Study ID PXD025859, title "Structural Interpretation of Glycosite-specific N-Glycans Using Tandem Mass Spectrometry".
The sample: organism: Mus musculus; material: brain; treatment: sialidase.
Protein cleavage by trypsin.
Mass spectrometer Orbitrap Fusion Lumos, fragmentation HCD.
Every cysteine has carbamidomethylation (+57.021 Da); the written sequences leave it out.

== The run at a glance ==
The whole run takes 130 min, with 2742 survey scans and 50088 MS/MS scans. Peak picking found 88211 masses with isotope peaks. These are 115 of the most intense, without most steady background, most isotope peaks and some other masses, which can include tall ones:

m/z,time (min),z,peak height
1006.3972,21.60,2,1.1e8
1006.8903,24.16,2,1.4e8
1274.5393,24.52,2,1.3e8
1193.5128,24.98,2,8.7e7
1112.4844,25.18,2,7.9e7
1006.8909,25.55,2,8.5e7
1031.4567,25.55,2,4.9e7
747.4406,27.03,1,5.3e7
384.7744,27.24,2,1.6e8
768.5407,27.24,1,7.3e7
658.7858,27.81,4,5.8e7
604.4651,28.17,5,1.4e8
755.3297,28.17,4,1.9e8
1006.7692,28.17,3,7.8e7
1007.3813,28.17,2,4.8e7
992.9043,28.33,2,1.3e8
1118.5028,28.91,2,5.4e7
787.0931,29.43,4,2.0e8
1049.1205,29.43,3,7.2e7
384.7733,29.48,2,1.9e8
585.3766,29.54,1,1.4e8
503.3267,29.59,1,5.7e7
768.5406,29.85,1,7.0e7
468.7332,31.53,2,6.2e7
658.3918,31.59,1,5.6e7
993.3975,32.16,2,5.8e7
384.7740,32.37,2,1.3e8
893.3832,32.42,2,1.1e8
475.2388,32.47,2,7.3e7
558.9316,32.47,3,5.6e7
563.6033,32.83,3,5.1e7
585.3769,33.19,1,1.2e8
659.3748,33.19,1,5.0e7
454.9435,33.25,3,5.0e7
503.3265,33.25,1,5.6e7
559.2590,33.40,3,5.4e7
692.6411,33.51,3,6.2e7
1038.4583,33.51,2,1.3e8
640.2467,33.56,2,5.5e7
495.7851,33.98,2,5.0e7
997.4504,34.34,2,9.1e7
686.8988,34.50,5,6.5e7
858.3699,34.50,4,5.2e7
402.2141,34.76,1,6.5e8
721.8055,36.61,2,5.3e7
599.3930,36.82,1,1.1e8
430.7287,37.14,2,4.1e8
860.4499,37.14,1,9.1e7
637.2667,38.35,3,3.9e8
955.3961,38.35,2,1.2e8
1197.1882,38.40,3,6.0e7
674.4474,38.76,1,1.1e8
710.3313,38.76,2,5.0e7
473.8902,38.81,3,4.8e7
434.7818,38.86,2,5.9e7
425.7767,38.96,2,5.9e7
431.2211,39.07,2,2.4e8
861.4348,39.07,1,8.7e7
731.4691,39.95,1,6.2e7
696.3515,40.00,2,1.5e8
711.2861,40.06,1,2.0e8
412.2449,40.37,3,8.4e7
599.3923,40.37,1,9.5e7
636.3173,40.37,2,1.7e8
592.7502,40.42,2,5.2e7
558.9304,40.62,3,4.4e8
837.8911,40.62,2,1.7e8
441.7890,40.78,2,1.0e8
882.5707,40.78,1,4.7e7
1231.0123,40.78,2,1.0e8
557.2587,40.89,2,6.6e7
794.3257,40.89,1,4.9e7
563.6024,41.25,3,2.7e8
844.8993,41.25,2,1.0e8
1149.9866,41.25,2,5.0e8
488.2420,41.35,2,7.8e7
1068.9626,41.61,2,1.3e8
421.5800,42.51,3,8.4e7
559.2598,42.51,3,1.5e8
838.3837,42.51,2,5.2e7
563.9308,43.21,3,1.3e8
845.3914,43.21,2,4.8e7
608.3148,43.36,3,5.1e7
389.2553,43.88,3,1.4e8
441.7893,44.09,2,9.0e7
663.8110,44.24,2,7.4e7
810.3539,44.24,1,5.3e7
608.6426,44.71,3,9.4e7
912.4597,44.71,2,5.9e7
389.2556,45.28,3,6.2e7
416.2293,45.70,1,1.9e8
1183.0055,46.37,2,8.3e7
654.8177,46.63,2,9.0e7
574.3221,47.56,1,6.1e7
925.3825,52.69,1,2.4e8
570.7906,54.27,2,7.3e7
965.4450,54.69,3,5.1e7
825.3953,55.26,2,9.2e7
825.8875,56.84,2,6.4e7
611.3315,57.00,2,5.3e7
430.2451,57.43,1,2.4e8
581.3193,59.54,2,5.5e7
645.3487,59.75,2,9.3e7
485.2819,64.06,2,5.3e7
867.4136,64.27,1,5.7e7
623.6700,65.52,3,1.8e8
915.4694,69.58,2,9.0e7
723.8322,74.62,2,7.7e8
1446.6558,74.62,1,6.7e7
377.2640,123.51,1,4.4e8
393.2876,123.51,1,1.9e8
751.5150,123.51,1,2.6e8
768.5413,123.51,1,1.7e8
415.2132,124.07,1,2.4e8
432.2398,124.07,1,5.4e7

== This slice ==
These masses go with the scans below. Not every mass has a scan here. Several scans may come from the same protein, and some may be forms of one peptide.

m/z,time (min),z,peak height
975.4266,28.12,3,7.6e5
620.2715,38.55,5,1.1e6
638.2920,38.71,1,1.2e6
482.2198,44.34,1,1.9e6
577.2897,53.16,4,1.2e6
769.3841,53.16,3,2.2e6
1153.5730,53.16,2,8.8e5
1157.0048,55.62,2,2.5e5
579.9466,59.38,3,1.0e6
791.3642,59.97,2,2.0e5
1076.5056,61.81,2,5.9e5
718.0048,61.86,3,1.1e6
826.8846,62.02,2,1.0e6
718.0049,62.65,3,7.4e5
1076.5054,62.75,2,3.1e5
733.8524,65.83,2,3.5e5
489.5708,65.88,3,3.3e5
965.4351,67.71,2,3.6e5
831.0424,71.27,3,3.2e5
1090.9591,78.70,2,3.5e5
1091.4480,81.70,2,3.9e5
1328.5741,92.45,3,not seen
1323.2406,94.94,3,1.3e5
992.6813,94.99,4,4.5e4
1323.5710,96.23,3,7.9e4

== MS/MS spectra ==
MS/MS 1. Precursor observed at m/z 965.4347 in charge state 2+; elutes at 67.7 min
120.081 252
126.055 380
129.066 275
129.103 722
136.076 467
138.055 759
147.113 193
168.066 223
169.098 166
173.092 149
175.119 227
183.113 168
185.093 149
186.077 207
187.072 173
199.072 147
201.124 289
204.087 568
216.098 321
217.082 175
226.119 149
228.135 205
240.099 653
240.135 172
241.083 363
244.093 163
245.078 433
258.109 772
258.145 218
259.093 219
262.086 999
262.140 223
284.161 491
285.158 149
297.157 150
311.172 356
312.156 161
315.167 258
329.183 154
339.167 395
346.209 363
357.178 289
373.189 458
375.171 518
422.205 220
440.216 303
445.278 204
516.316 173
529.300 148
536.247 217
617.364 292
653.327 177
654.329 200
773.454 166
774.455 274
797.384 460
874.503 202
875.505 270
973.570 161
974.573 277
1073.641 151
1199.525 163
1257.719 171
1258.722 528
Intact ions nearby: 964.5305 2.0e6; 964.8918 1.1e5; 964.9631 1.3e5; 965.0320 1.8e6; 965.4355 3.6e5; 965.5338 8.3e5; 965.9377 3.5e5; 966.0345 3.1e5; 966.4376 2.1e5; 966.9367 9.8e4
Proposed peptide: TCLLNETGDEPFQYKN(deam) (confidence 0.60)
From: Glutamine synthetase (Glul, P15105), if the peptide is right
Fragment annotation: 120.081 imm F, 136.076 imm Y, 262.086 b2, 262.140 y2, 375.171 b3, 797.384 y6, 1199.525 y10

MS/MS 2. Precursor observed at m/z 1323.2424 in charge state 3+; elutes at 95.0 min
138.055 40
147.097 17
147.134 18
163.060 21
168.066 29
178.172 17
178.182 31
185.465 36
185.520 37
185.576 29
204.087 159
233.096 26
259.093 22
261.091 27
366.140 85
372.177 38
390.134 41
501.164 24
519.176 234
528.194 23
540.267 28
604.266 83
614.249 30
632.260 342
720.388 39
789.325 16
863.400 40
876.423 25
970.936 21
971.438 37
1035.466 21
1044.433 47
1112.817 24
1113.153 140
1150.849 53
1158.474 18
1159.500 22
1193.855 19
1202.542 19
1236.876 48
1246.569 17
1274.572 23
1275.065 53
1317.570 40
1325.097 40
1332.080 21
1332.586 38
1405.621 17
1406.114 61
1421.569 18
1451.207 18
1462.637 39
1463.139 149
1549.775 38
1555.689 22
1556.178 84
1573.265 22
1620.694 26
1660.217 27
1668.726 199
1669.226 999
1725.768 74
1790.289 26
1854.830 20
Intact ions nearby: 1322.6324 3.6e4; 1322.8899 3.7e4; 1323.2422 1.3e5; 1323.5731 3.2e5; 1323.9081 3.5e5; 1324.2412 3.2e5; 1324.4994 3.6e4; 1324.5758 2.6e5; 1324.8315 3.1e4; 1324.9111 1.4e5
Proposed peptide: CVEELPEWNFDGSSTFQSEGSN(deam)SN(deam)MYLHPVAMFR (confidence 0.50); or CVEELPEWNFDGSSTFQ(deam)SEGSN(deam)SNMYLHPVAMFR (confidence 0.05); or CVEELPEWNFDGSSTFQ(deam)SEGSNSN(deam)MYLHPVAMFR (confidence 0.05)
From: a variant or close relative of Glutamine synthetase (Glul, P15105), if the peptide is right
Fragment annotation (first sequence): 259.093 internal-EE, 372.177 internal-EEL, 720.388 y6, 789.325 internal-PEWNFD, 863.400 y15²⁺, 971.438 y17²⁺, 1035.466 y18²⁺, 1159.500 y20²⁺, 1193.855 y31³⁺, 1236.876 y32³⁺, 1246.569 y22²⁺, 1275.065 y23²⁺, 1317.570 p-NH3³⁺, 1332.586 y24²⁺, 1406.114 y25²⁺, 1463.139 y26²⁺, 1556.178 y27²⁺, 1620.694 y28²⁺, 1660.217 y29-H2O²⁺, 1669.226 y29²⁺, 1725.768 y15, 1790.289 y31²⁺, 1854.830 y16

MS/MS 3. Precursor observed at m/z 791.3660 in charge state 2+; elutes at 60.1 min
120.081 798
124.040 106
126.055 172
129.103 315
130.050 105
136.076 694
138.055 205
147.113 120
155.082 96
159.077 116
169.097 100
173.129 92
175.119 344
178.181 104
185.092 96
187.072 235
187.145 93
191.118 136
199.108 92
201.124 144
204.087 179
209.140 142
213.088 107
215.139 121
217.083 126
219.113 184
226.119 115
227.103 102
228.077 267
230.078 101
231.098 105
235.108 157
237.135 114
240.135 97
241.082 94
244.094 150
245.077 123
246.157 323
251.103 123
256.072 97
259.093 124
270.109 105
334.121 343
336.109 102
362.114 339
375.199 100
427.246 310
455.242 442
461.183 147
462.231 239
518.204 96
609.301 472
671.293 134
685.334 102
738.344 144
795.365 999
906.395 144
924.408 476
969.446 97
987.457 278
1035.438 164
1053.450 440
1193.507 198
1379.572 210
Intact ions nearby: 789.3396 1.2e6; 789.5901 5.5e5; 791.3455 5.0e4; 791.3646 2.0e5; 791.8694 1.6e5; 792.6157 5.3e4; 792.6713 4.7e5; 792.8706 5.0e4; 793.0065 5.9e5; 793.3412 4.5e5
Proposed peptide: LTGFHETSNINDFS (confidence 0.50)
From: Glutamine synthetase (Glul, P15105), if the peptide is right
Fragment annotation: 120.081 imm F, 187.145 a2, 215.139 b2, 235.108 y2-H2O, 685.334 b6, 969.446 b9-H2O, 987.457 b9

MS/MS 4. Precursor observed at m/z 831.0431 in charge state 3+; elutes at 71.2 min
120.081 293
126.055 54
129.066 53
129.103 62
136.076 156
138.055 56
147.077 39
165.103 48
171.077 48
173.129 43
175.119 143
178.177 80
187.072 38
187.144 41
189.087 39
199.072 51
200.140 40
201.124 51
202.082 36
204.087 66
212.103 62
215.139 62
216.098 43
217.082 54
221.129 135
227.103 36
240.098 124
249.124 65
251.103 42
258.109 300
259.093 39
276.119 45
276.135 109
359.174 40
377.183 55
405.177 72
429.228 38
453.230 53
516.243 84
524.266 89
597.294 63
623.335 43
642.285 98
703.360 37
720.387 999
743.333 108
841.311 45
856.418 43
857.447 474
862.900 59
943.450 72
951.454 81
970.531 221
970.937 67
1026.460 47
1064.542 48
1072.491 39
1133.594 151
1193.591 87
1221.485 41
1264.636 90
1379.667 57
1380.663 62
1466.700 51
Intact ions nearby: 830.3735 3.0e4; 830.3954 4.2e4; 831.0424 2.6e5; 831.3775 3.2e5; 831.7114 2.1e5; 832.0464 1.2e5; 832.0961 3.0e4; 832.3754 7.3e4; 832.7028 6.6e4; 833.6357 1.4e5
Proposed peptide: SSTFQSEGSNSDMYLHPVAMFR (confidence 0.99)
From: Glutamine synthetase (Glul, P15105)
Fragment annotation: 120.081 imm F, 136.076 imm Y, 147.077 a2, 171.077 internal-ST-H2O, 175.119 y1, 187.072 internal-EG, 189.087 internal-ST, 199.072 internal-SE-H2O, 202.082 internal-SN, 216.098 internal-QS, 217.082 internal-SE, 221.129 internal-TF-CO, 249.124 internal-TF, 258.109 b3-H2O, 276.119 b3, 276.135 internal-FQ, 359.174 internal-TFQ-H2O, 377.183 internal-TFQ, 405.177 b4-H2O, 429.228 y7²⁺, 453.230 y3, 524.266 y4, 623.335 y5, 703.360 y6-NH3, 720.387 y6, 857.447 y7, 862.900 y15²⁺, 970.531 y8, 970.937 y17²⁺, 1026.460 y18-NH3²⁺, 1133.594 y9, 1264.636 y10, 1379.667 y11, 1380.663 y11+i, 1466.700 y12

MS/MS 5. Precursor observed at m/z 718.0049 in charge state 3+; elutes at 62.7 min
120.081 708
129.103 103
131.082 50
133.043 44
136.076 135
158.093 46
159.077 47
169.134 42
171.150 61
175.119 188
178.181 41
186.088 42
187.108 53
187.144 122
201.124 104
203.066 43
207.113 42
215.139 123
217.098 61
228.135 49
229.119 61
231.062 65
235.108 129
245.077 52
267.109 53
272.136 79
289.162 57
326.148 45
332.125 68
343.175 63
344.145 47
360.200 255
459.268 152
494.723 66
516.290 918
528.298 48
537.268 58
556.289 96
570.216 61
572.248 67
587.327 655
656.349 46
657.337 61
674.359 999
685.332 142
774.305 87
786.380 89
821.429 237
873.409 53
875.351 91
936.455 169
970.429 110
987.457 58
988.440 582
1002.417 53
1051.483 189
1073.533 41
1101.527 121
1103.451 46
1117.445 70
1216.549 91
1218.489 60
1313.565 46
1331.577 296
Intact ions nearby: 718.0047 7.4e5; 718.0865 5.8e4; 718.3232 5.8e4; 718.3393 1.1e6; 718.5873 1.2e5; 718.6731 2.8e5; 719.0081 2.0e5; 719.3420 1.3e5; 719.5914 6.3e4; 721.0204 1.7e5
Proposed peptide: LTGFHETSN(deam)IN(deam)DFSAGVANR (confidence 0.99)
From: Glutamine synthetase (Glul, P15105)
Fragment annotation: 120.081 imm F, 131.082 internal-TG-CO, 158.093 y1-NH3, 159.077 internal-TG, 175.119 y1, 186.088 internal-AN, 187.144 a2, 201.124 internal-N(deam)I-CO, 203.066 internal-SN(deam), 207.113 internal-FS-CO, 215.139 b2, 217.098 internal-FS-H2O, 228.135 internal-AGV, 229.119 internal-N(deam)I, 231.062 internal-N(deam)D, 235.108 internal-FS, 267.109 internal-HE, 272.136 y2-NH3, 289.162 y2, 344.145 internal-N(deam)IN(deam), 360.200 y3, 459.268 y4, 494.723 b9²⁺, 516.290 y5, 528.298 a5, 556.289 b5, 587.327 y6, 656.349 y7-H2O, 657.337 y7-NH3, 674.359 y7, 685.332 b6, 786.380 b7, 821.429 y8, 873.409 b8, 936.455 y9, 970.429 b9-H2O, 988.440 b9, 1051.483 y10, 1073.533 a10, 1101.527 b10, 1216.549 b11, 1313.565 b12-H2O, 1331.577 b12

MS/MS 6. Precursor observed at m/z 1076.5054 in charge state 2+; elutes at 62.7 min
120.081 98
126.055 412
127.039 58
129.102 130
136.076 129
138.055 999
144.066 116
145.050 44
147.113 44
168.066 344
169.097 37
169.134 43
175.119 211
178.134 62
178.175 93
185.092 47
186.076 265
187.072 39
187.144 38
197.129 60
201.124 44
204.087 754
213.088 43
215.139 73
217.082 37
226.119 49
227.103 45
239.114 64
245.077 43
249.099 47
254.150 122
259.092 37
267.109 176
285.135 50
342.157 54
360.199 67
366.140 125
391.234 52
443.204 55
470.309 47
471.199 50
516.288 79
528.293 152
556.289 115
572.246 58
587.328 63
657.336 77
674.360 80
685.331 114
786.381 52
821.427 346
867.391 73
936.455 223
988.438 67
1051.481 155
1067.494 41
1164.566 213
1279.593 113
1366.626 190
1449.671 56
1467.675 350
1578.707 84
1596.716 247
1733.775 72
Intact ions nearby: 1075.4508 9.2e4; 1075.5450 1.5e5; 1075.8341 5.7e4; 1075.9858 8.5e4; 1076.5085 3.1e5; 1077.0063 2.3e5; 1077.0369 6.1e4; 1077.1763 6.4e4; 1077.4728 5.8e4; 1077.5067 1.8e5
Same neutral mass as scan 5, in a different charge state and at about the same time. Recurring here: that scan's y1, y3, y5, y6, y7, y8, y9 and y10.
Proposed peptide: LTGFHETSN(deam)IN(deam)DFSAGVANR (confidence 0.99)
From: Glutamine synthetase (Glul, P15105)
Fragment annotation: 120.081 imm F, 175.119 y1, 187.144 a2, 197.129 b2-H2O, 215.139 b2, 239.114 internal-HE-CO, 249.099 internal-HE-H2O, 254.150 b3-H2O, 267.109 internal-HE, 285.135 internal-FH, 342.157 internal-GFH, 360.199 y3, 443.204 internal-TGFH, 471.199 internal-GFHE, 516.288 y5, 528.293 a5, 556.289 b5, 587.328 y6, 657.336 y7-NH3, 674.360 y7, 685.331 b6, 786.381 b7, 821.427 y8, 867.391 y16²⁺, 936.455 y9, 988.438 b9, 1051.481 y10, 1067.494 p-H2O²⁺, 1164.566 y11, 1279.593 y12, 1366.626 y13, 1449.671 y14-H2O, 1467.675 y14, 1578.707 y15-H2O, 1596.716 y15, 1733.775 y16

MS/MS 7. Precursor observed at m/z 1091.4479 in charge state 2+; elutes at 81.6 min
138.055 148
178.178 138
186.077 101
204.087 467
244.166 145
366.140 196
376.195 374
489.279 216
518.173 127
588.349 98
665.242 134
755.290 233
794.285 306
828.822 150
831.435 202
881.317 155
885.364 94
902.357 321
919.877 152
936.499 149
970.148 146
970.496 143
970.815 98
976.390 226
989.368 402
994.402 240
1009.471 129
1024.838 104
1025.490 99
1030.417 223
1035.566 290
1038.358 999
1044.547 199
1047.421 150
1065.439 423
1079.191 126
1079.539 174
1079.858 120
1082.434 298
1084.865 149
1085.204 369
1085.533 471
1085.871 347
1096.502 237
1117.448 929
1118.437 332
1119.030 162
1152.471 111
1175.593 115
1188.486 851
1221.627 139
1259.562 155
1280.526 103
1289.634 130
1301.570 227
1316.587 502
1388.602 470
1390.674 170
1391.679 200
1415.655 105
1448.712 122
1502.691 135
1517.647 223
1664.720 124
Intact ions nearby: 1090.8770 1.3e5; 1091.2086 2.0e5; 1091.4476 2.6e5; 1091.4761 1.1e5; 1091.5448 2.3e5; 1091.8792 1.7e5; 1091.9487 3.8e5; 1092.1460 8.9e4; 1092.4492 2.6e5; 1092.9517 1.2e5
Proposed peptide: unknown

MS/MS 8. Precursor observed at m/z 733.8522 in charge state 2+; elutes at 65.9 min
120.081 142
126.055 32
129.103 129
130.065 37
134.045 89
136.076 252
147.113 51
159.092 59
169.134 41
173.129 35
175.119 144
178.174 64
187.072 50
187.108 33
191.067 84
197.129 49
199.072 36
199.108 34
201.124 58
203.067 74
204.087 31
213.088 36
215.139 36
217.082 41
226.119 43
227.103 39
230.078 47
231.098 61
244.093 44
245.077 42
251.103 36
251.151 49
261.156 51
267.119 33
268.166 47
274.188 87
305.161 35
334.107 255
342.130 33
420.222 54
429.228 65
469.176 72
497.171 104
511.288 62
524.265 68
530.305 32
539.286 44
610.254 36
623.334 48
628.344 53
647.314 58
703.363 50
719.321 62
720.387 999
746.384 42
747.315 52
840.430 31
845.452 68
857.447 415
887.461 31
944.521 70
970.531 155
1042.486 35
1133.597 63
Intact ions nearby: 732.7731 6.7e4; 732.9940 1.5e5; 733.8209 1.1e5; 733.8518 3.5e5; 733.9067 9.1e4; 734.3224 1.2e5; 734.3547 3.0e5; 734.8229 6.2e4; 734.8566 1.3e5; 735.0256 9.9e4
Relative to scan 4, the neutral mass is about 1024.42 Da lighter. Shared peaks include scan 4's y1, y4, y5, y6, y7, y7²⁺, y8 and y9.
Proposed peptide: SDMYLHPVAMFR (confidence 0.99)
From: Glutamine synthetase (Glul, P15105)
Fragment annotation: 120.081 imm F, 136.076 imm Y, 169.134 internal-PV-CO, 175.119 y1, 197.129 internal-PV, 203.067 b2, 251.151 internal-LH, 268.166 internal-PVA, 305.161 y2-NH3, 334.107 b3, 429.228 y7²⁺, 469.176 a4, 497.171 b4, 524.265 y4, 610.254 b5, 623.334 y5, 703.363 y6-NH3, 719.321 a6, 720.387 y6, 747.315 b6, 857.447 y7, 970.531 y8, 1133.597 y9

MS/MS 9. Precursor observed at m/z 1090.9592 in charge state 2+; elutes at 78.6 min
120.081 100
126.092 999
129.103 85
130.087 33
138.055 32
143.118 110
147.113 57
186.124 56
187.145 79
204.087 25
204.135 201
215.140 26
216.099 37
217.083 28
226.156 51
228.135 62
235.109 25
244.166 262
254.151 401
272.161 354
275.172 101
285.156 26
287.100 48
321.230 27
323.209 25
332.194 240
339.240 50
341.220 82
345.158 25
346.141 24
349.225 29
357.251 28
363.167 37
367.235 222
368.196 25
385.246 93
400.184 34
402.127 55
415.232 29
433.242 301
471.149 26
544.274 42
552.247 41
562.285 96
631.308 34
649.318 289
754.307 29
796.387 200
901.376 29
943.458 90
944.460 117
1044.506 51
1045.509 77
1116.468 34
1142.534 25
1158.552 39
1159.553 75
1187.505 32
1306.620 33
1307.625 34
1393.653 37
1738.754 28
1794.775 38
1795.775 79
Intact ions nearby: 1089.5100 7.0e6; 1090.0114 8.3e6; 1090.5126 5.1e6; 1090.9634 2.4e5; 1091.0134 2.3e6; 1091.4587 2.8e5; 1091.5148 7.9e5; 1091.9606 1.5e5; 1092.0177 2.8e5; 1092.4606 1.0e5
Proposed peptide: SGEEDFESLASQFSDCSSAK (confidence 0.90)
From: Peptidyl-prolyl cis-trans isomerase NIMA-interacting 1 (Pin1, Q9QUR7)
Fragment annotation: 120.081 imm F, 129.103 y1-H2O, 130.087 y1-NH3, 147.113 y1, 552.247 y5, 754.307 y7, 901.376 y8, 1116.468 y10, 1187.505 y11

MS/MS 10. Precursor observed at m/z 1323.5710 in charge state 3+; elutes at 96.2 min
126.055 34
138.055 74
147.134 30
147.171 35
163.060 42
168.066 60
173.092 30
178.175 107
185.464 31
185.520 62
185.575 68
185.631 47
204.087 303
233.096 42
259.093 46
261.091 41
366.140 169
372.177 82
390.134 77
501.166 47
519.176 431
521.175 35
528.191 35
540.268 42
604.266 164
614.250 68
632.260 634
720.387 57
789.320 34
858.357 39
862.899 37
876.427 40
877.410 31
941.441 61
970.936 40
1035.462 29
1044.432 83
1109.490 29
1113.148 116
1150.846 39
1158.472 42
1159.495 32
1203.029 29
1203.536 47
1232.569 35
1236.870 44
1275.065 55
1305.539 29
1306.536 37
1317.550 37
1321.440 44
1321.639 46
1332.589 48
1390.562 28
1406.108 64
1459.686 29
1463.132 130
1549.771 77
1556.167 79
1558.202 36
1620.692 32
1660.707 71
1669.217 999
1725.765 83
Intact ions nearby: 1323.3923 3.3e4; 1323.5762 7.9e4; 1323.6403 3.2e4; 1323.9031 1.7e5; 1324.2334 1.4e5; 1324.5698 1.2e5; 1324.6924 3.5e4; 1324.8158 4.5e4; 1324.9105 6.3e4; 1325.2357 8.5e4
Proposed peptide: unidentified

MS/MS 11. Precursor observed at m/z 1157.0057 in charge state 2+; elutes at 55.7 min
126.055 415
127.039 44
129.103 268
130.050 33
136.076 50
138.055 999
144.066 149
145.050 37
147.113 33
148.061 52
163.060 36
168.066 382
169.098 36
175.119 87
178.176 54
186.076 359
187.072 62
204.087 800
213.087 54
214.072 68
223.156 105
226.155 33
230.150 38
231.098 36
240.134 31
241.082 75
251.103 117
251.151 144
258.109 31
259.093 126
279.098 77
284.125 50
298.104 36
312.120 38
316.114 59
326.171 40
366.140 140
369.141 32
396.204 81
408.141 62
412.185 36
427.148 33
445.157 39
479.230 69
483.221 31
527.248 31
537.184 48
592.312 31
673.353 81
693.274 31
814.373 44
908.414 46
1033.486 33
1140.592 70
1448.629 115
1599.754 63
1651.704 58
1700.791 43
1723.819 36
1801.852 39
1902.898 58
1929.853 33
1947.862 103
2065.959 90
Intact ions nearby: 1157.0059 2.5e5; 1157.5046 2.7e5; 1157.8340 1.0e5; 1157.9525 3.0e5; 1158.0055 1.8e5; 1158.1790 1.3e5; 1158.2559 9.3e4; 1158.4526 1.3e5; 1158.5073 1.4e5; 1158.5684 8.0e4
Proposed peptide: unknown

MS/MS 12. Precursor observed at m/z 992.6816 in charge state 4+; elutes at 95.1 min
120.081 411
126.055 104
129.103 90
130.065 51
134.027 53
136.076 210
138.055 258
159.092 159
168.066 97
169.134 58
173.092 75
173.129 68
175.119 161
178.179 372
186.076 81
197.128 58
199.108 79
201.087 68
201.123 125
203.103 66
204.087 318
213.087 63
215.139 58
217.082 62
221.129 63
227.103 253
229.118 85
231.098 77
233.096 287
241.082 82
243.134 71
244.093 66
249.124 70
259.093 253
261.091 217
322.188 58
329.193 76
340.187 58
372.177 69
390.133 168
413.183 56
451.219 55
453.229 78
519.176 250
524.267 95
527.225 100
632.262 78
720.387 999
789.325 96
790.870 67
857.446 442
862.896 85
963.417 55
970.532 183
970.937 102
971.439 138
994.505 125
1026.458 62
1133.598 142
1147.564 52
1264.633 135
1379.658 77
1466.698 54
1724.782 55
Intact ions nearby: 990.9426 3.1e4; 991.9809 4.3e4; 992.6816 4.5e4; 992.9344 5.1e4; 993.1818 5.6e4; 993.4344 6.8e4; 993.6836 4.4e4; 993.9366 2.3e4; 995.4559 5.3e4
Proposed peptide: no confident match

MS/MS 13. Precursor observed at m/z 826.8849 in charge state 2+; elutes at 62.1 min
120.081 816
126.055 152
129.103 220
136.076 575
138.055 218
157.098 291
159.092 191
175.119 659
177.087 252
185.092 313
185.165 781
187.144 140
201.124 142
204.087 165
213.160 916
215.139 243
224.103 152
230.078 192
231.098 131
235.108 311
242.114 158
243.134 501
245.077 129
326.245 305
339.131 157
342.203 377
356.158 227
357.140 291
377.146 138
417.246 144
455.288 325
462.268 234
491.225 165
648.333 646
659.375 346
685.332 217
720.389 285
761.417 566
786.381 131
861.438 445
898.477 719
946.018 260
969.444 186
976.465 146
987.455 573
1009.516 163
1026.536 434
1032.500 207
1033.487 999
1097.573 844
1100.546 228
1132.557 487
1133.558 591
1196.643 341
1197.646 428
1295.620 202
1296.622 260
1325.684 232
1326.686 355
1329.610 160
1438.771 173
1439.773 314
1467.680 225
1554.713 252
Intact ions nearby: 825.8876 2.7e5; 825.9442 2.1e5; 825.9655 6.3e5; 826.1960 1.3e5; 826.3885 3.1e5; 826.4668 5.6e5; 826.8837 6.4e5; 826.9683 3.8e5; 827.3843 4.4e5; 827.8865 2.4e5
Relative to scan 5, the neutral mass is about 499.24 Da lighter. Shared peaks include scan 5's b2, b6 and b7.
Proposed peptide: LTGFHETSNINDFSA (confidence 0.90)
From: Glutamine synthetase (Glul, P15105)
Fragment annotation: 120.081 imm F, 177.087 y2, 187.144 a2, 215.139 b2, 685.332 b6, 786.381 b7, 969.444 b9-H2O, 987.455 b9, 1100.546 b10, 1329.610 b12

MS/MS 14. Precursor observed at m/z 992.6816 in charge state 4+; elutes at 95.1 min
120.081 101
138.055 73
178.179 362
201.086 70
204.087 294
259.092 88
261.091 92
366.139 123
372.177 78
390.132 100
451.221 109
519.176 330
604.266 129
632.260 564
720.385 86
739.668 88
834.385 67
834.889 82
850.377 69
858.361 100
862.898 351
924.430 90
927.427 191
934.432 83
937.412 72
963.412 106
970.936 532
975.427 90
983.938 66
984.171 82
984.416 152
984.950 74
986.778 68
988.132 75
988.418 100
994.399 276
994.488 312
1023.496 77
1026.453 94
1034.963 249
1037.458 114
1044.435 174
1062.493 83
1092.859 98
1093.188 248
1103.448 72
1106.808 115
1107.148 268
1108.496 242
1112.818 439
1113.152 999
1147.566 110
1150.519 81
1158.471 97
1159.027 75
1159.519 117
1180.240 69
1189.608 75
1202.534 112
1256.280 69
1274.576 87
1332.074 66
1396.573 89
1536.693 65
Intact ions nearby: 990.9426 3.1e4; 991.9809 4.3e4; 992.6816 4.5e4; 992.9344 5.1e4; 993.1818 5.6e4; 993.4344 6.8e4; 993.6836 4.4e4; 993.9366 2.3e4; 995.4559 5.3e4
Proposed peptide: unassigned

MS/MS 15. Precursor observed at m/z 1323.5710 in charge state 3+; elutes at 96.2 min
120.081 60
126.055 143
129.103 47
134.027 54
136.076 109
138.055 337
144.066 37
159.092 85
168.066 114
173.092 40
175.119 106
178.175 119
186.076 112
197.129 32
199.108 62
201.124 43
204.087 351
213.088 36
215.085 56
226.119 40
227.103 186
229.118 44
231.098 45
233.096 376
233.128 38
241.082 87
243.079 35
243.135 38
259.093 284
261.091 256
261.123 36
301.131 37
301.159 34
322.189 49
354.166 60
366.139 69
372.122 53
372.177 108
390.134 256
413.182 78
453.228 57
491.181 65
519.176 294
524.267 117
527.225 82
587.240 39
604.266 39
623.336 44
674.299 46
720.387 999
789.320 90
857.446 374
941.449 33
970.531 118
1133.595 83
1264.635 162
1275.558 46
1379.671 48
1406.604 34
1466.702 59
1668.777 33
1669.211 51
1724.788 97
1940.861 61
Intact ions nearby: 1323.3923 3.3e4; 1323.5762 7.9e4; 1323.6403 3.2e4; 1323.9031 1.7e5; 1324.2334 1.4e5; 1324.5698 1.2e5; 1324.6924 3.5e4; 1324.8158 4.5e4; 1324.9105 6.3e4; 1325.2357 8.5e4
Proposed peptide: unidentified

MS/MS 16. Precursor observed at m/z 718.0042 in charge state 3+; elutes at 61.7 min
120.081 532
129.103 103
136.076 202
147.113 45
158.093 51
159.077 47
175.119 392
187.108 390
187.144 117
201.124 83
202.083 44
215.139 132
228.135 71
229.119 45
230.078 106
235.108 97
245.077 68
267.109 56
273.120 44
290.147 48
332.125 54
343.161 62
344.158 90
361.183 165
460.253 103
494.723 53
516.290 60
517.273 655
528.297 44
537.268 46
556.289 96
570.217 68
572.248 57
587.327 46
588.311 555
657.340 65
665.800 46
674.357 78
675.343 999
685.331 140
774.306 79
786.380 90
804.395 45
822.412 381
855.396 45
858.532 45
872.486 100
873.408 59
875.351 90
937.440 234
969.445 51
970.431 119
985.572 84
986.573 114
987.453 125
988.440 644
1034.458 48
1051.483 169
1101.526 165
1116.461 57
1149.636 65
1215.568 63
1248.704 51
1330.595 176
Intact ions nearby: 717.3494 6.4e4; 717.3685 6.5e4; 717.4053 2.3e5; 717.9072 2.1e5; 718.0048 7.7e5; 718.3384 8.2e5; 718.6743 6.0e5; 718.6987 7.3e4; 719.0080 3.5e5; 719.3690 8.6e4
The same precursor as scan 5. A modification may sit on another residue here, which would move the fragments between the two sites. Recurring here: that scan's b6, b7, b8, b9, b9²⁺, b10, y1 and y10.
Proposed peptide: LTGFHETSN(deam)INDFSAGVAN(deam)R (confidence 0.99)
From: Glutamine synthetase (Glul, P15105)
Fragment annotation: 120.081 imm F, 158.093 y1-NH3, 159.077 internal-TG, 175.119 y1, 187.144 a2, 201.124 internal-N(deam)I-CO, 202.083 internal-ND-CO, 215.139 b2, 228.135 internal-IN, 229.119 internal-N(deam)I, 230.078 internal-ND, 235.108 internal-FS, 267.109 internal-HE, 273.120 y2-NH3, 290.147 y2, 343.161 internal-N(deam)IN, 344.158 y3-NH3, 361.183 y3, 460.253 y4, 494.723 b9²⁺, 517.273 y5, 528.297 a5, 556.289 b5, 588.311 y6, 657.340 y7-H2O, 665.800 b12²⁺, 675.343 y7, 685.331 b6, 786.380 b7, 804.395 y8-H2O, 822.412 y8, 855.396 b8-H2O, 873.408 b8, 937.440 y9, 969.445 y18²⁺, 970.431 b9-H2O, 988.440 b9, 1034.458 y10-NH3, 1051.483 y10, 1101.526 b10, 1215.568 b11, 1330.595 b12

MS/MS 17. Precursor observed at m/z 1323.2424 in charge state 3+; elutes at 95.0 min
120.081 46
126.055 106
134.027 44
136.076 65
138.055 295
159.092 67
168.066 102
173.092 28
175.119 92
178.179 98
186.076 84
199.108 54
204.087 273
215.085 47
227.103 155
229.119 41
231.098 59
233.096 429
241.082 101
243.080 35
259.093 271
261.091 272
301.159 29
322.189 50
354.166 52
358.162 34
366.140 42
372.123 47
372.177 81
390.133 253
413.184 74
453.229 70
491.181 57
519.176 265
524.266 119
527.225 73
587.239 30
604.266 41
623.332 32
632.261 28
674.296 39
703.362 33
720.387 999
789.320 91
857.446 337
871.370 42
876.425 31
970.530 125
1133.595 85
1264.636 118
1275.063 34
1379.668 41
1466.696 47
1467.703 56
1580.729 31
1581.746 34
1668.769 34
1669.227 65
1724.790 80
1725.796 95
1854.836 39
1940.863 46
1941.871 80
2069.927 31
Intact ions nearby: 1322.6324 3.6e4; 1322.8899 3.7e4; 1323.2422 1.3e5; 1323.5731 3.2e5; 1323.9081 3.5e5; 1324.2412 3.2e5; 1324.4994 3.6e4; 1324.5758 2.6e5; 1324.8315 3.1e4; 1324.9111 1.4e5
Proposed peptide: unassigned

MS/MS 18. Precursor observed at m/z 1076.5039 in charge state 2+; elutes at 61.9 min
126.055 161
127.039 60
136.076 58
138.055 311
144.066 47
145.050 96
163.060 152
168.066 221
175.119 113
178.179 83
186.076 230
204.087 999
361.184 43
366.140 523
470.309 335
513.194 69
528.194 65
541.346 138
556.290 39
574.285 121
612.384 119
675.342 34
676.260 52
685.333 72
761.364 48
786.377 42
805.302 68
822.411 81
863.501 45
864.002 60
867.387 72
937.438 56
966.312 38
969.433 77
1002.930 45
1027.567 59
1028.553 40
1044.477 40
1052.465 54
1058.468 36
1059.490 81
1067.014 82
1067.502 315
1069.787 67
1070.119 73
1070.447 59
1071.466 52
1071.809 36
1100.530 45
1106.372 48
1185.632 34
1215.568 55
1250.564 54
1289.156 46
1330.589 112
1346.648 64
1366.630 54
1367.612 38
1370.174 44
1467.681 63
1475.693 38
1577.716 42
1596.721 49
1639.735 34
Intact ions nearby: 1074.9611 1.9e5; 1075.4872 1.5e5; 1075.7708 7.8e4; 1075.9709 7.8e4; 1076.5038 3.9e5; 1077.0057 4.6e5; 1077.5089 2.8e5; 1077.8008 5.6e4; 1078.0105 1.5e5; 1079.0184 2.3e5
Same neutral mass as scan 5, at another charge. A modification may sit on another residue here, which would move the fragments between the two sites. Recurring here: that scan's b5, b6, b7 and y1.
Proposed peptide: LTGFHETSNIN(deam)DFSAGVAN(deam)R (confidence 0.99)
From: Glutamine synthetase (Glul, P15105)
Fragment annotation: 175.119 y1, 361.184 y3, 556.290 b5, 675.342 y7, 685.333 b6, 786.377 b7, 822.411 y8, 867.387 y16²⁺, 937.438 y9, 969.433 y18²⁺, 1052.465 y10, 1067.502 p-H2O²⁺, 1100.530 b10, 1215.568 b11, 1330.589 b12, 1366.630 y13, 1467.681 y14, 1596.721 y15

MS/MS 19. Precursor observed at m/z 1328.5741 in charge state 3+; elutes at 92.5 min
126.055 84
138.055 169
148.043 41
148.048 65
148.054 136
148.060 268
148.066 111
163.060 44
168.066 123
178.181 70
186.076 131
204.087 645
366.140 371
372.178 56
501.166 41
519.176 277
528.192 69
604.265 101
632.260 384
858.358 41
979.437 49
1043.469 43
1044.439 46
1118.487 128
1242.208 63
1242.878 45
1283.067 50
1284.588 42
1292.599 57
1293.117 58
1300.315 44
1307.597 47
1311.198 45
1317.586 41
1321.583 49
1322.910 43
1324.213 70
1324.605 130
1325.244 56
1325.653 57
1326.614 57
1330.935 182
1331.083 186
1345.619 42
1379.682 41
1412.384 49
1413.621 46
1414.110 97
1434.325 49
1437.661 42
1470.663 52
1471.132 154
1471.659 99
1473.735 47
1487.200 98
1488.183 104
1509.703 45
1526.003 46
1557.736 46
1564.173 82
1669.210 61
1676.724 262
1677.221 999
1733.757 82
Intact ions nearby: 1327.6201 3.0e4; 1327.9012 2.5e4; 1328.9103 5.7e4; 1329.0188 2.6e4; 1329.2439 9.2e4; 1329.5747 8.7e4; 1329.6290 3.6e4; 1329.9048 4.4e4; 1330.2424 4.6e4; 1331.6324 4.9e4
Proposed peptide: CVEELPEWNFDGSSTFQSEGSN(deam)SN(deam)M(ox)YLHPVAMFR (confidence 0.20); or CVEELPEWNFDGSSTFQSEGSN(deam)SN(deam)MYLHPVAM(ox)FR (confidence 0.15)
From: a variant or close relative of Glutamine synthetase (Glul, P15105), if the peptide is right
Fragment annotation (first sequence): 372.178 internal-EEL, 979.437 y17²⁺, 1043.469 b8, 1242.208 y32³⁺, 1283.067 y23²⁺, 1322.910 p-NH3³⁺, 1414.110 y25²⁺, 1471.132 y26²⁺, 1564.173 y27²⁺, 1677.221 y29²⁺, 1733.757 y30²⁺

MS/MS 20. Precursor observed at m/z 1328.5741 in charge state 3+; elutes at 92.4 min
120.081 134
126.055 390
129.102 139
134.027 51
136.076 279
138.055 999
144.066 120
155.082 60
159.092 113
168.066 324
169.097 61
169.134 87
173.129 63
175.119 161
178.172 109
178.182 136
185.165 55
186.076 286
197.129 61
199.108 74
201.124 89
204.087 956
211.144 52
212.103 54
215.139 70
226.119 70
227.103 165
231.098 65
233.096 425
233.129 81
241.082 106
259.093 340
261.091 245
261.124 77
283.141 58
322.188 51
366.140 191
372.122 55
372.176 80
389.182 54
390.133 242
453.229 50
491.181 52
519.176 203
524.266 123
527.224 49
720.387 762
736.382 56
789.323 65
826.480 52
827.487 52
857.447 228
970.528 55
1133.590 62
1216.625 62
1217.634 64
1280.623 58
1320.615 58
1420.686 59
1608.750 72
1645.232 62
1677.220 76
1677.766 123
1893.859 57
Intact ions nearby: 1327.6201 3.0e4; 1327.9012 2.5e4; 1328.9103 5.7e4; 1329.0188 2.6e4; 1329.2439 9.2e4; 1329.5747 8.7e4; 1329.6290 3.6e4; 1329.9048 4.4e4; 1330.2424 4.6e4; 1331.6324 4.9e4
Proposed peptide: not identified

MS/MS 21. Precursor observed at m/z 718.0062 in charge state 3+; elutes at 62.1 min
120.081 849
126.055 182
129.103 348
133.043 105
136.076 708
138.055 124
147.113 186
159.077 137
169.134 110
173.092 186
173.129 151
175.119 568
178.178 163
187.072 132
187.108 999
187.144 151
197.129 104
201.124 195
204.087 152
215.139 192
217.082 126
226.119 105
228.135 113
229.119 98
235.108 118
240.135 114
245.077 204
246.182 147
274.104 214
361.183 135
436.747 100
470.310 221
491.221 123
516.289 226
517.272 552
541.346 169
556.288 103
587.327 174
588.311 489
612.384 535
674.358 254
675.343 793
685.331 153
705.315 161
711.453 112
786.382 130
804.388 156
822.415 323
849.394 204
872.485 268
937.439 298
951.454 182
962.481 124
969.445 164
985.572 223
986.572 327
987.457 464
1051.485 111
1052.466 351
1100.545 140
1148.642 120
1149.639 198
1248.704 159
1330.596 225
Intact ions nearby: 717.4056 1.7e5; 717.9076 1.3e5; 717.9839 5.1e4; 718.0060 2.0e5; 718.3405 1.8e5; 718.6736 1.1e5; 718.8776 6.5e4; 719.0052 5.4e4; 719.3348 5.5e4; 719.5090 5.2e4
Same neutral mass as scan 6, in a different charge state. A modification may sit on another residue here, which would move the fragments between the two sites. Shared peaks include that scan's b2, b5, b6, b7 and y1.
Proposed peptide: LTGFHETSNIN(deam)DFSAGVAN(deam)R (confidence 0.99)
From: Glutamine synthetase (Glul, P15105)
Fragment annotation: 120.081 imm F, 159.077 internal-TG, 175.119 y1, 187.072 internal-AN(deam), 187.144 a2, 197.129 b2-H2O, 201.124 internal-IN(deam)-CO, 215.139 b2, 228.135 internal-NI, 229.119 internal-IN(deam), 235.108 internal-FS, 361.183 y3, 517.272 y5, 556.288 b5, 588.311 y6, 675.343 y7, 685.331 b6, 786.382 b7, 822.415 y8, 937.439 y9, 969.445 y18²⁺, 987.457 b9, 1052.466 y10, 1100.545 b10, 1330.596 b12

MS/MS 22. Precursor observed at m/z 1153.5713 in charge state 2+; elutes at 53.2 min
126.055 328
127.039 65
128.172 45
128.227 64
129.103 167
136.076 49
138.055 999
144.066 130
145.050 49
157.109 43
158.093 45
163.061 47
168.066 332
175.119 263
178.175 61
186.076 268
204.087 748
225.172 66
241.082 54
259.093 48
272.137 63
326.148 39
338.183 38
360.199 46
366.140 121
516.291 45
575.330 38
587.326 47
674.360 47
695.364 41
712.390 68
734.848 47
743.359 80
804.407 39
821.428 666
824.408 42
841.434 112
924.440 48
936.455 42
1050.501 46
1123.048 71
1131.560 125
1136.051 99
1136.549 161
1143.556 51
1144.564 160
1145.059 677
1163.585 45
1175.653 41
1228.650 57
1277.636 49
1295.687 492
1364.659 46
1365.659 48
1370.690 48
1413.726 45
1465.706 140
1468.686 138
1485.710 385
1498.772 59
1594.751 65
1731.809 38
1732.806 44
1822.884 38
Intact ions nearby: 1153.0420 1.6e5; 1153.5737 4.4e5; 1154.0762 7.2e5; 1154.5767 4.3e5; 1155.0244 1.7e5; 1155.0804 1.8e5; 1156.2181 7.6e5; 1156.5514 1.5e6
Relative to scan 6, this peptide measures about 154.13 Da heavier. The peaks in common include that scan's y1, y3, y5, y6, y7, y8 and y9.
Proposed peptide: RLTGFHETSNINDFSAGVANR (confidence 0.99)
From: Glutamine synthetase (Glul, P15105)
Fragment annotation: 157.109 y1-H2O, 158.093 y1-NH3, 175.119 y1, 272.137 y2-NH3, 360.199 y3, 516.291 y5, 575.330 b5, 587.326 y6, 674.360 y7, 695.364 b6-NH3, 712.390 b6, 734.848 b13-NH3²⁺, 743.359 b13²⁺, 804.407 y8-NH3, 821.428 y8, 824.408 b7-NH3, 841.434 b7, 924.440 b17²⁺, 936.455 y9, 1050.501 y10, 1143.556 b10, 1144.564 p-H2O²⁺, 1145.059 p-NH3²⁺, 1163.585 y11, 1277.636 y12, 1364.659 y13, 1365.659 y13+i, 1370.690 b12, 1465.706 y14, 1468.686 b13-NH3, 1485.710 b13, 1594.751 y15, 1731.809 y16, 1732.806 y16+i

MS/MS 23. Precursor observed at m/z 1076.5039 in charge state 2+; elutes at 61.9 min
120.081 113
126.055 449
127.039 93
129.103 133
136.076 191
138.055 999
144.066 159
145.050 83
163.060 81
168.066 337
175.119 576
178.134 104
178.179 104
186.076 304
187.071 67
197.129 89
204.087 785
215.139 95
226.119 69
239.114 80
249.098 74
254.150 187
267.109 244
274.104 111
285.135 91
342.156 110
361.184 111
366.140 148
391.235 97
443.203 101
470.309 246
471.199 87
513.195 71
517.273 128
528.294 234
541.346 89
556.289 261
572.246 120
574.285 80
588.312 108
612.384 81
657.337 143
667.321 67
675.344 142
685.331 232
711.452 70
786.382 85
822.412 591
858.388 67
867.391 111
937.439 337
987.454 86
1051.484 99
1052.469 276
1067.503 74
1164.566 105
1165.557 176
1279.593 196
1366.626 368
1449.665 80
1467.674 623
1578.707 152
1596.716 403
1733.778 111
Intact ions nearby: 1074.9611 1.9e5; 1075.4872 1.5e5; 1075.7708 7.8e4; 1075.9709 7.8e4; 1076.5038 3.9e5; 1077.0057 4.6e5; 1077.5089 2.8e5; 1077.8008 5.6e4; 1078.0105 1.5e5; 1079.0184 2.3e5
Same precursor as scan 18 and at about the same time. Recurring here: scan 18's y7, y8, y9, y10, y13, y14, y15 and y16²⁺.
Proposed peptide: LTGFHETSNIN(deam)DFSAGVAN(deam)R (confidence 0.98)
From: Glutamine synthetase (Glul, P15105)
Fragment annotation: 120.081 imm F, 175.119 y1, 187.071 internal-AN(deam), 197.129 b2-H2O, 215.139 b2, 239.114 internal-HE-CO, 249.098 internal-HE-H2O, 254.150 b3-H2O, 267.109 internal-HE, 285.135 internal-FH, 342.156 internal-GFH, 361.184 y3, 443.203 internal-TGFH, 471.199 internal-GFHE, 517.273 y5, 528.294 a5, 556.289 b5, 588.312 y6, 657.337 y7-H2O, 667.321 b6-H2O, 675.344 y7, 685.331 b6, 786.382 b7, 822.412 y8, 858.388 y16-H2O²⁺, 867.391 y16²⁺, 937.439 y9, 987.454 b9, 1052.469 y10, 1067.503 p-H2O²⁺, 1165.557 y11, 1279.593 y12, 1366.626 y13, 1449.665 y14-H2O, 1467.674 y14, 1578.707 y15-H2O, 1596.716 y15, 1733.778 y16

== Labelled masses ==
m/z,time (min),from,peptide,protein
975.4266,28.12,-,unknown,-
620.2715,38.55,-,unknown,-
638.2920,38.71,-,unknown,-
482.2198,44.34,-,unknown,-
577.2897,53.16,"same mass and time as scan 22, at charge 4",RLTGFHETSNINDFSAGVANR,Glul
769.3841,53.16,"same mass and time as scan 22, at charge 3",RLTGFHETSNINDFSAGVANR,Glul
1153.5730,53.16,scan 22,RLTGFHETSNINDFSAGVANR,Glul
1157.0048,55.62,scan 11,unknown,-
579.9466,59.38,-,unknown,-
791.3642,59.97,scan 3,LTGFHETSNINDFS (uncertain),"Glul, if the peptide is right"
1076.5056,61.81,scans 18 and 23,LTGFHETSNIN(deam)DFSAGVAN(deam)R,Glul
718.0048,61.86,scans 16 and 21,LTGFHETSN(deam)INDFSAGVAN(deam)R,Glul
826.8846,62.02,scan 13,LTGFHETSNINDFSA,Glul
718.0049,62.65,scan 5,LTGFHETSN(deam)IN(deam)DFSAGVANR,Glul
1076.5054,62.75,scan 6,LTGFHETSN(deam)IN(deam)DFSAGVANR,Glul
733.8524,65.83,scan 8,SDMYLHPVAMFR,Glul
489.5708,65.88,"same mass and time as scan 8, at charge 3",SDMYLHPVAMFR,Glul
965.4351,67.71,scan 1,TCLLNETGDEPFQYKN(deam) (uncertain),"Glul, if the peptide is right"
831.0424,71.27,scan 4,SSTFQSEGSNSDMYLHPVAMFR,Glul
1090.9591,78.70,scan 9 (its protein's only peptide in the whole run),SGEEDFESLASQFSDCSSAK,Pin1 (rests on one peptide)
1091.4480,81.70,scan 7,unknown,-
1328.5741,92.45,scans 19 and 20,CVEELPEWNFDGSSTFQSEGSN(deam)SN(deam)M(ox)YLHPVAMFR (only a guess),"a variant or close relative of Glul, if the peptide is right"
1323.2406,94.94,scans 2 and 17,CVEELPEWNFDGSSTFQSEGSN(deam)SN(deam)MYLHPVAMFR (uncertain),"a variant or close relative of Glul, if the peptide is right"
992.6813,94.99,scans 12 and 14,unknown,-
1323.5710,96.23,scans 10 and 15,unknown,-

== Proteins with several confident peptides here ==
- Scans 4, 5, 6, 8, 13, 16, 18, 21, 22 and 23: 5 peptides of Glutamine synthetase (Glul, P15105). These scans cover residues 65-86 and 299-319 of its 373 residues. Scans 1, 2, 3 and 19 may belong here too.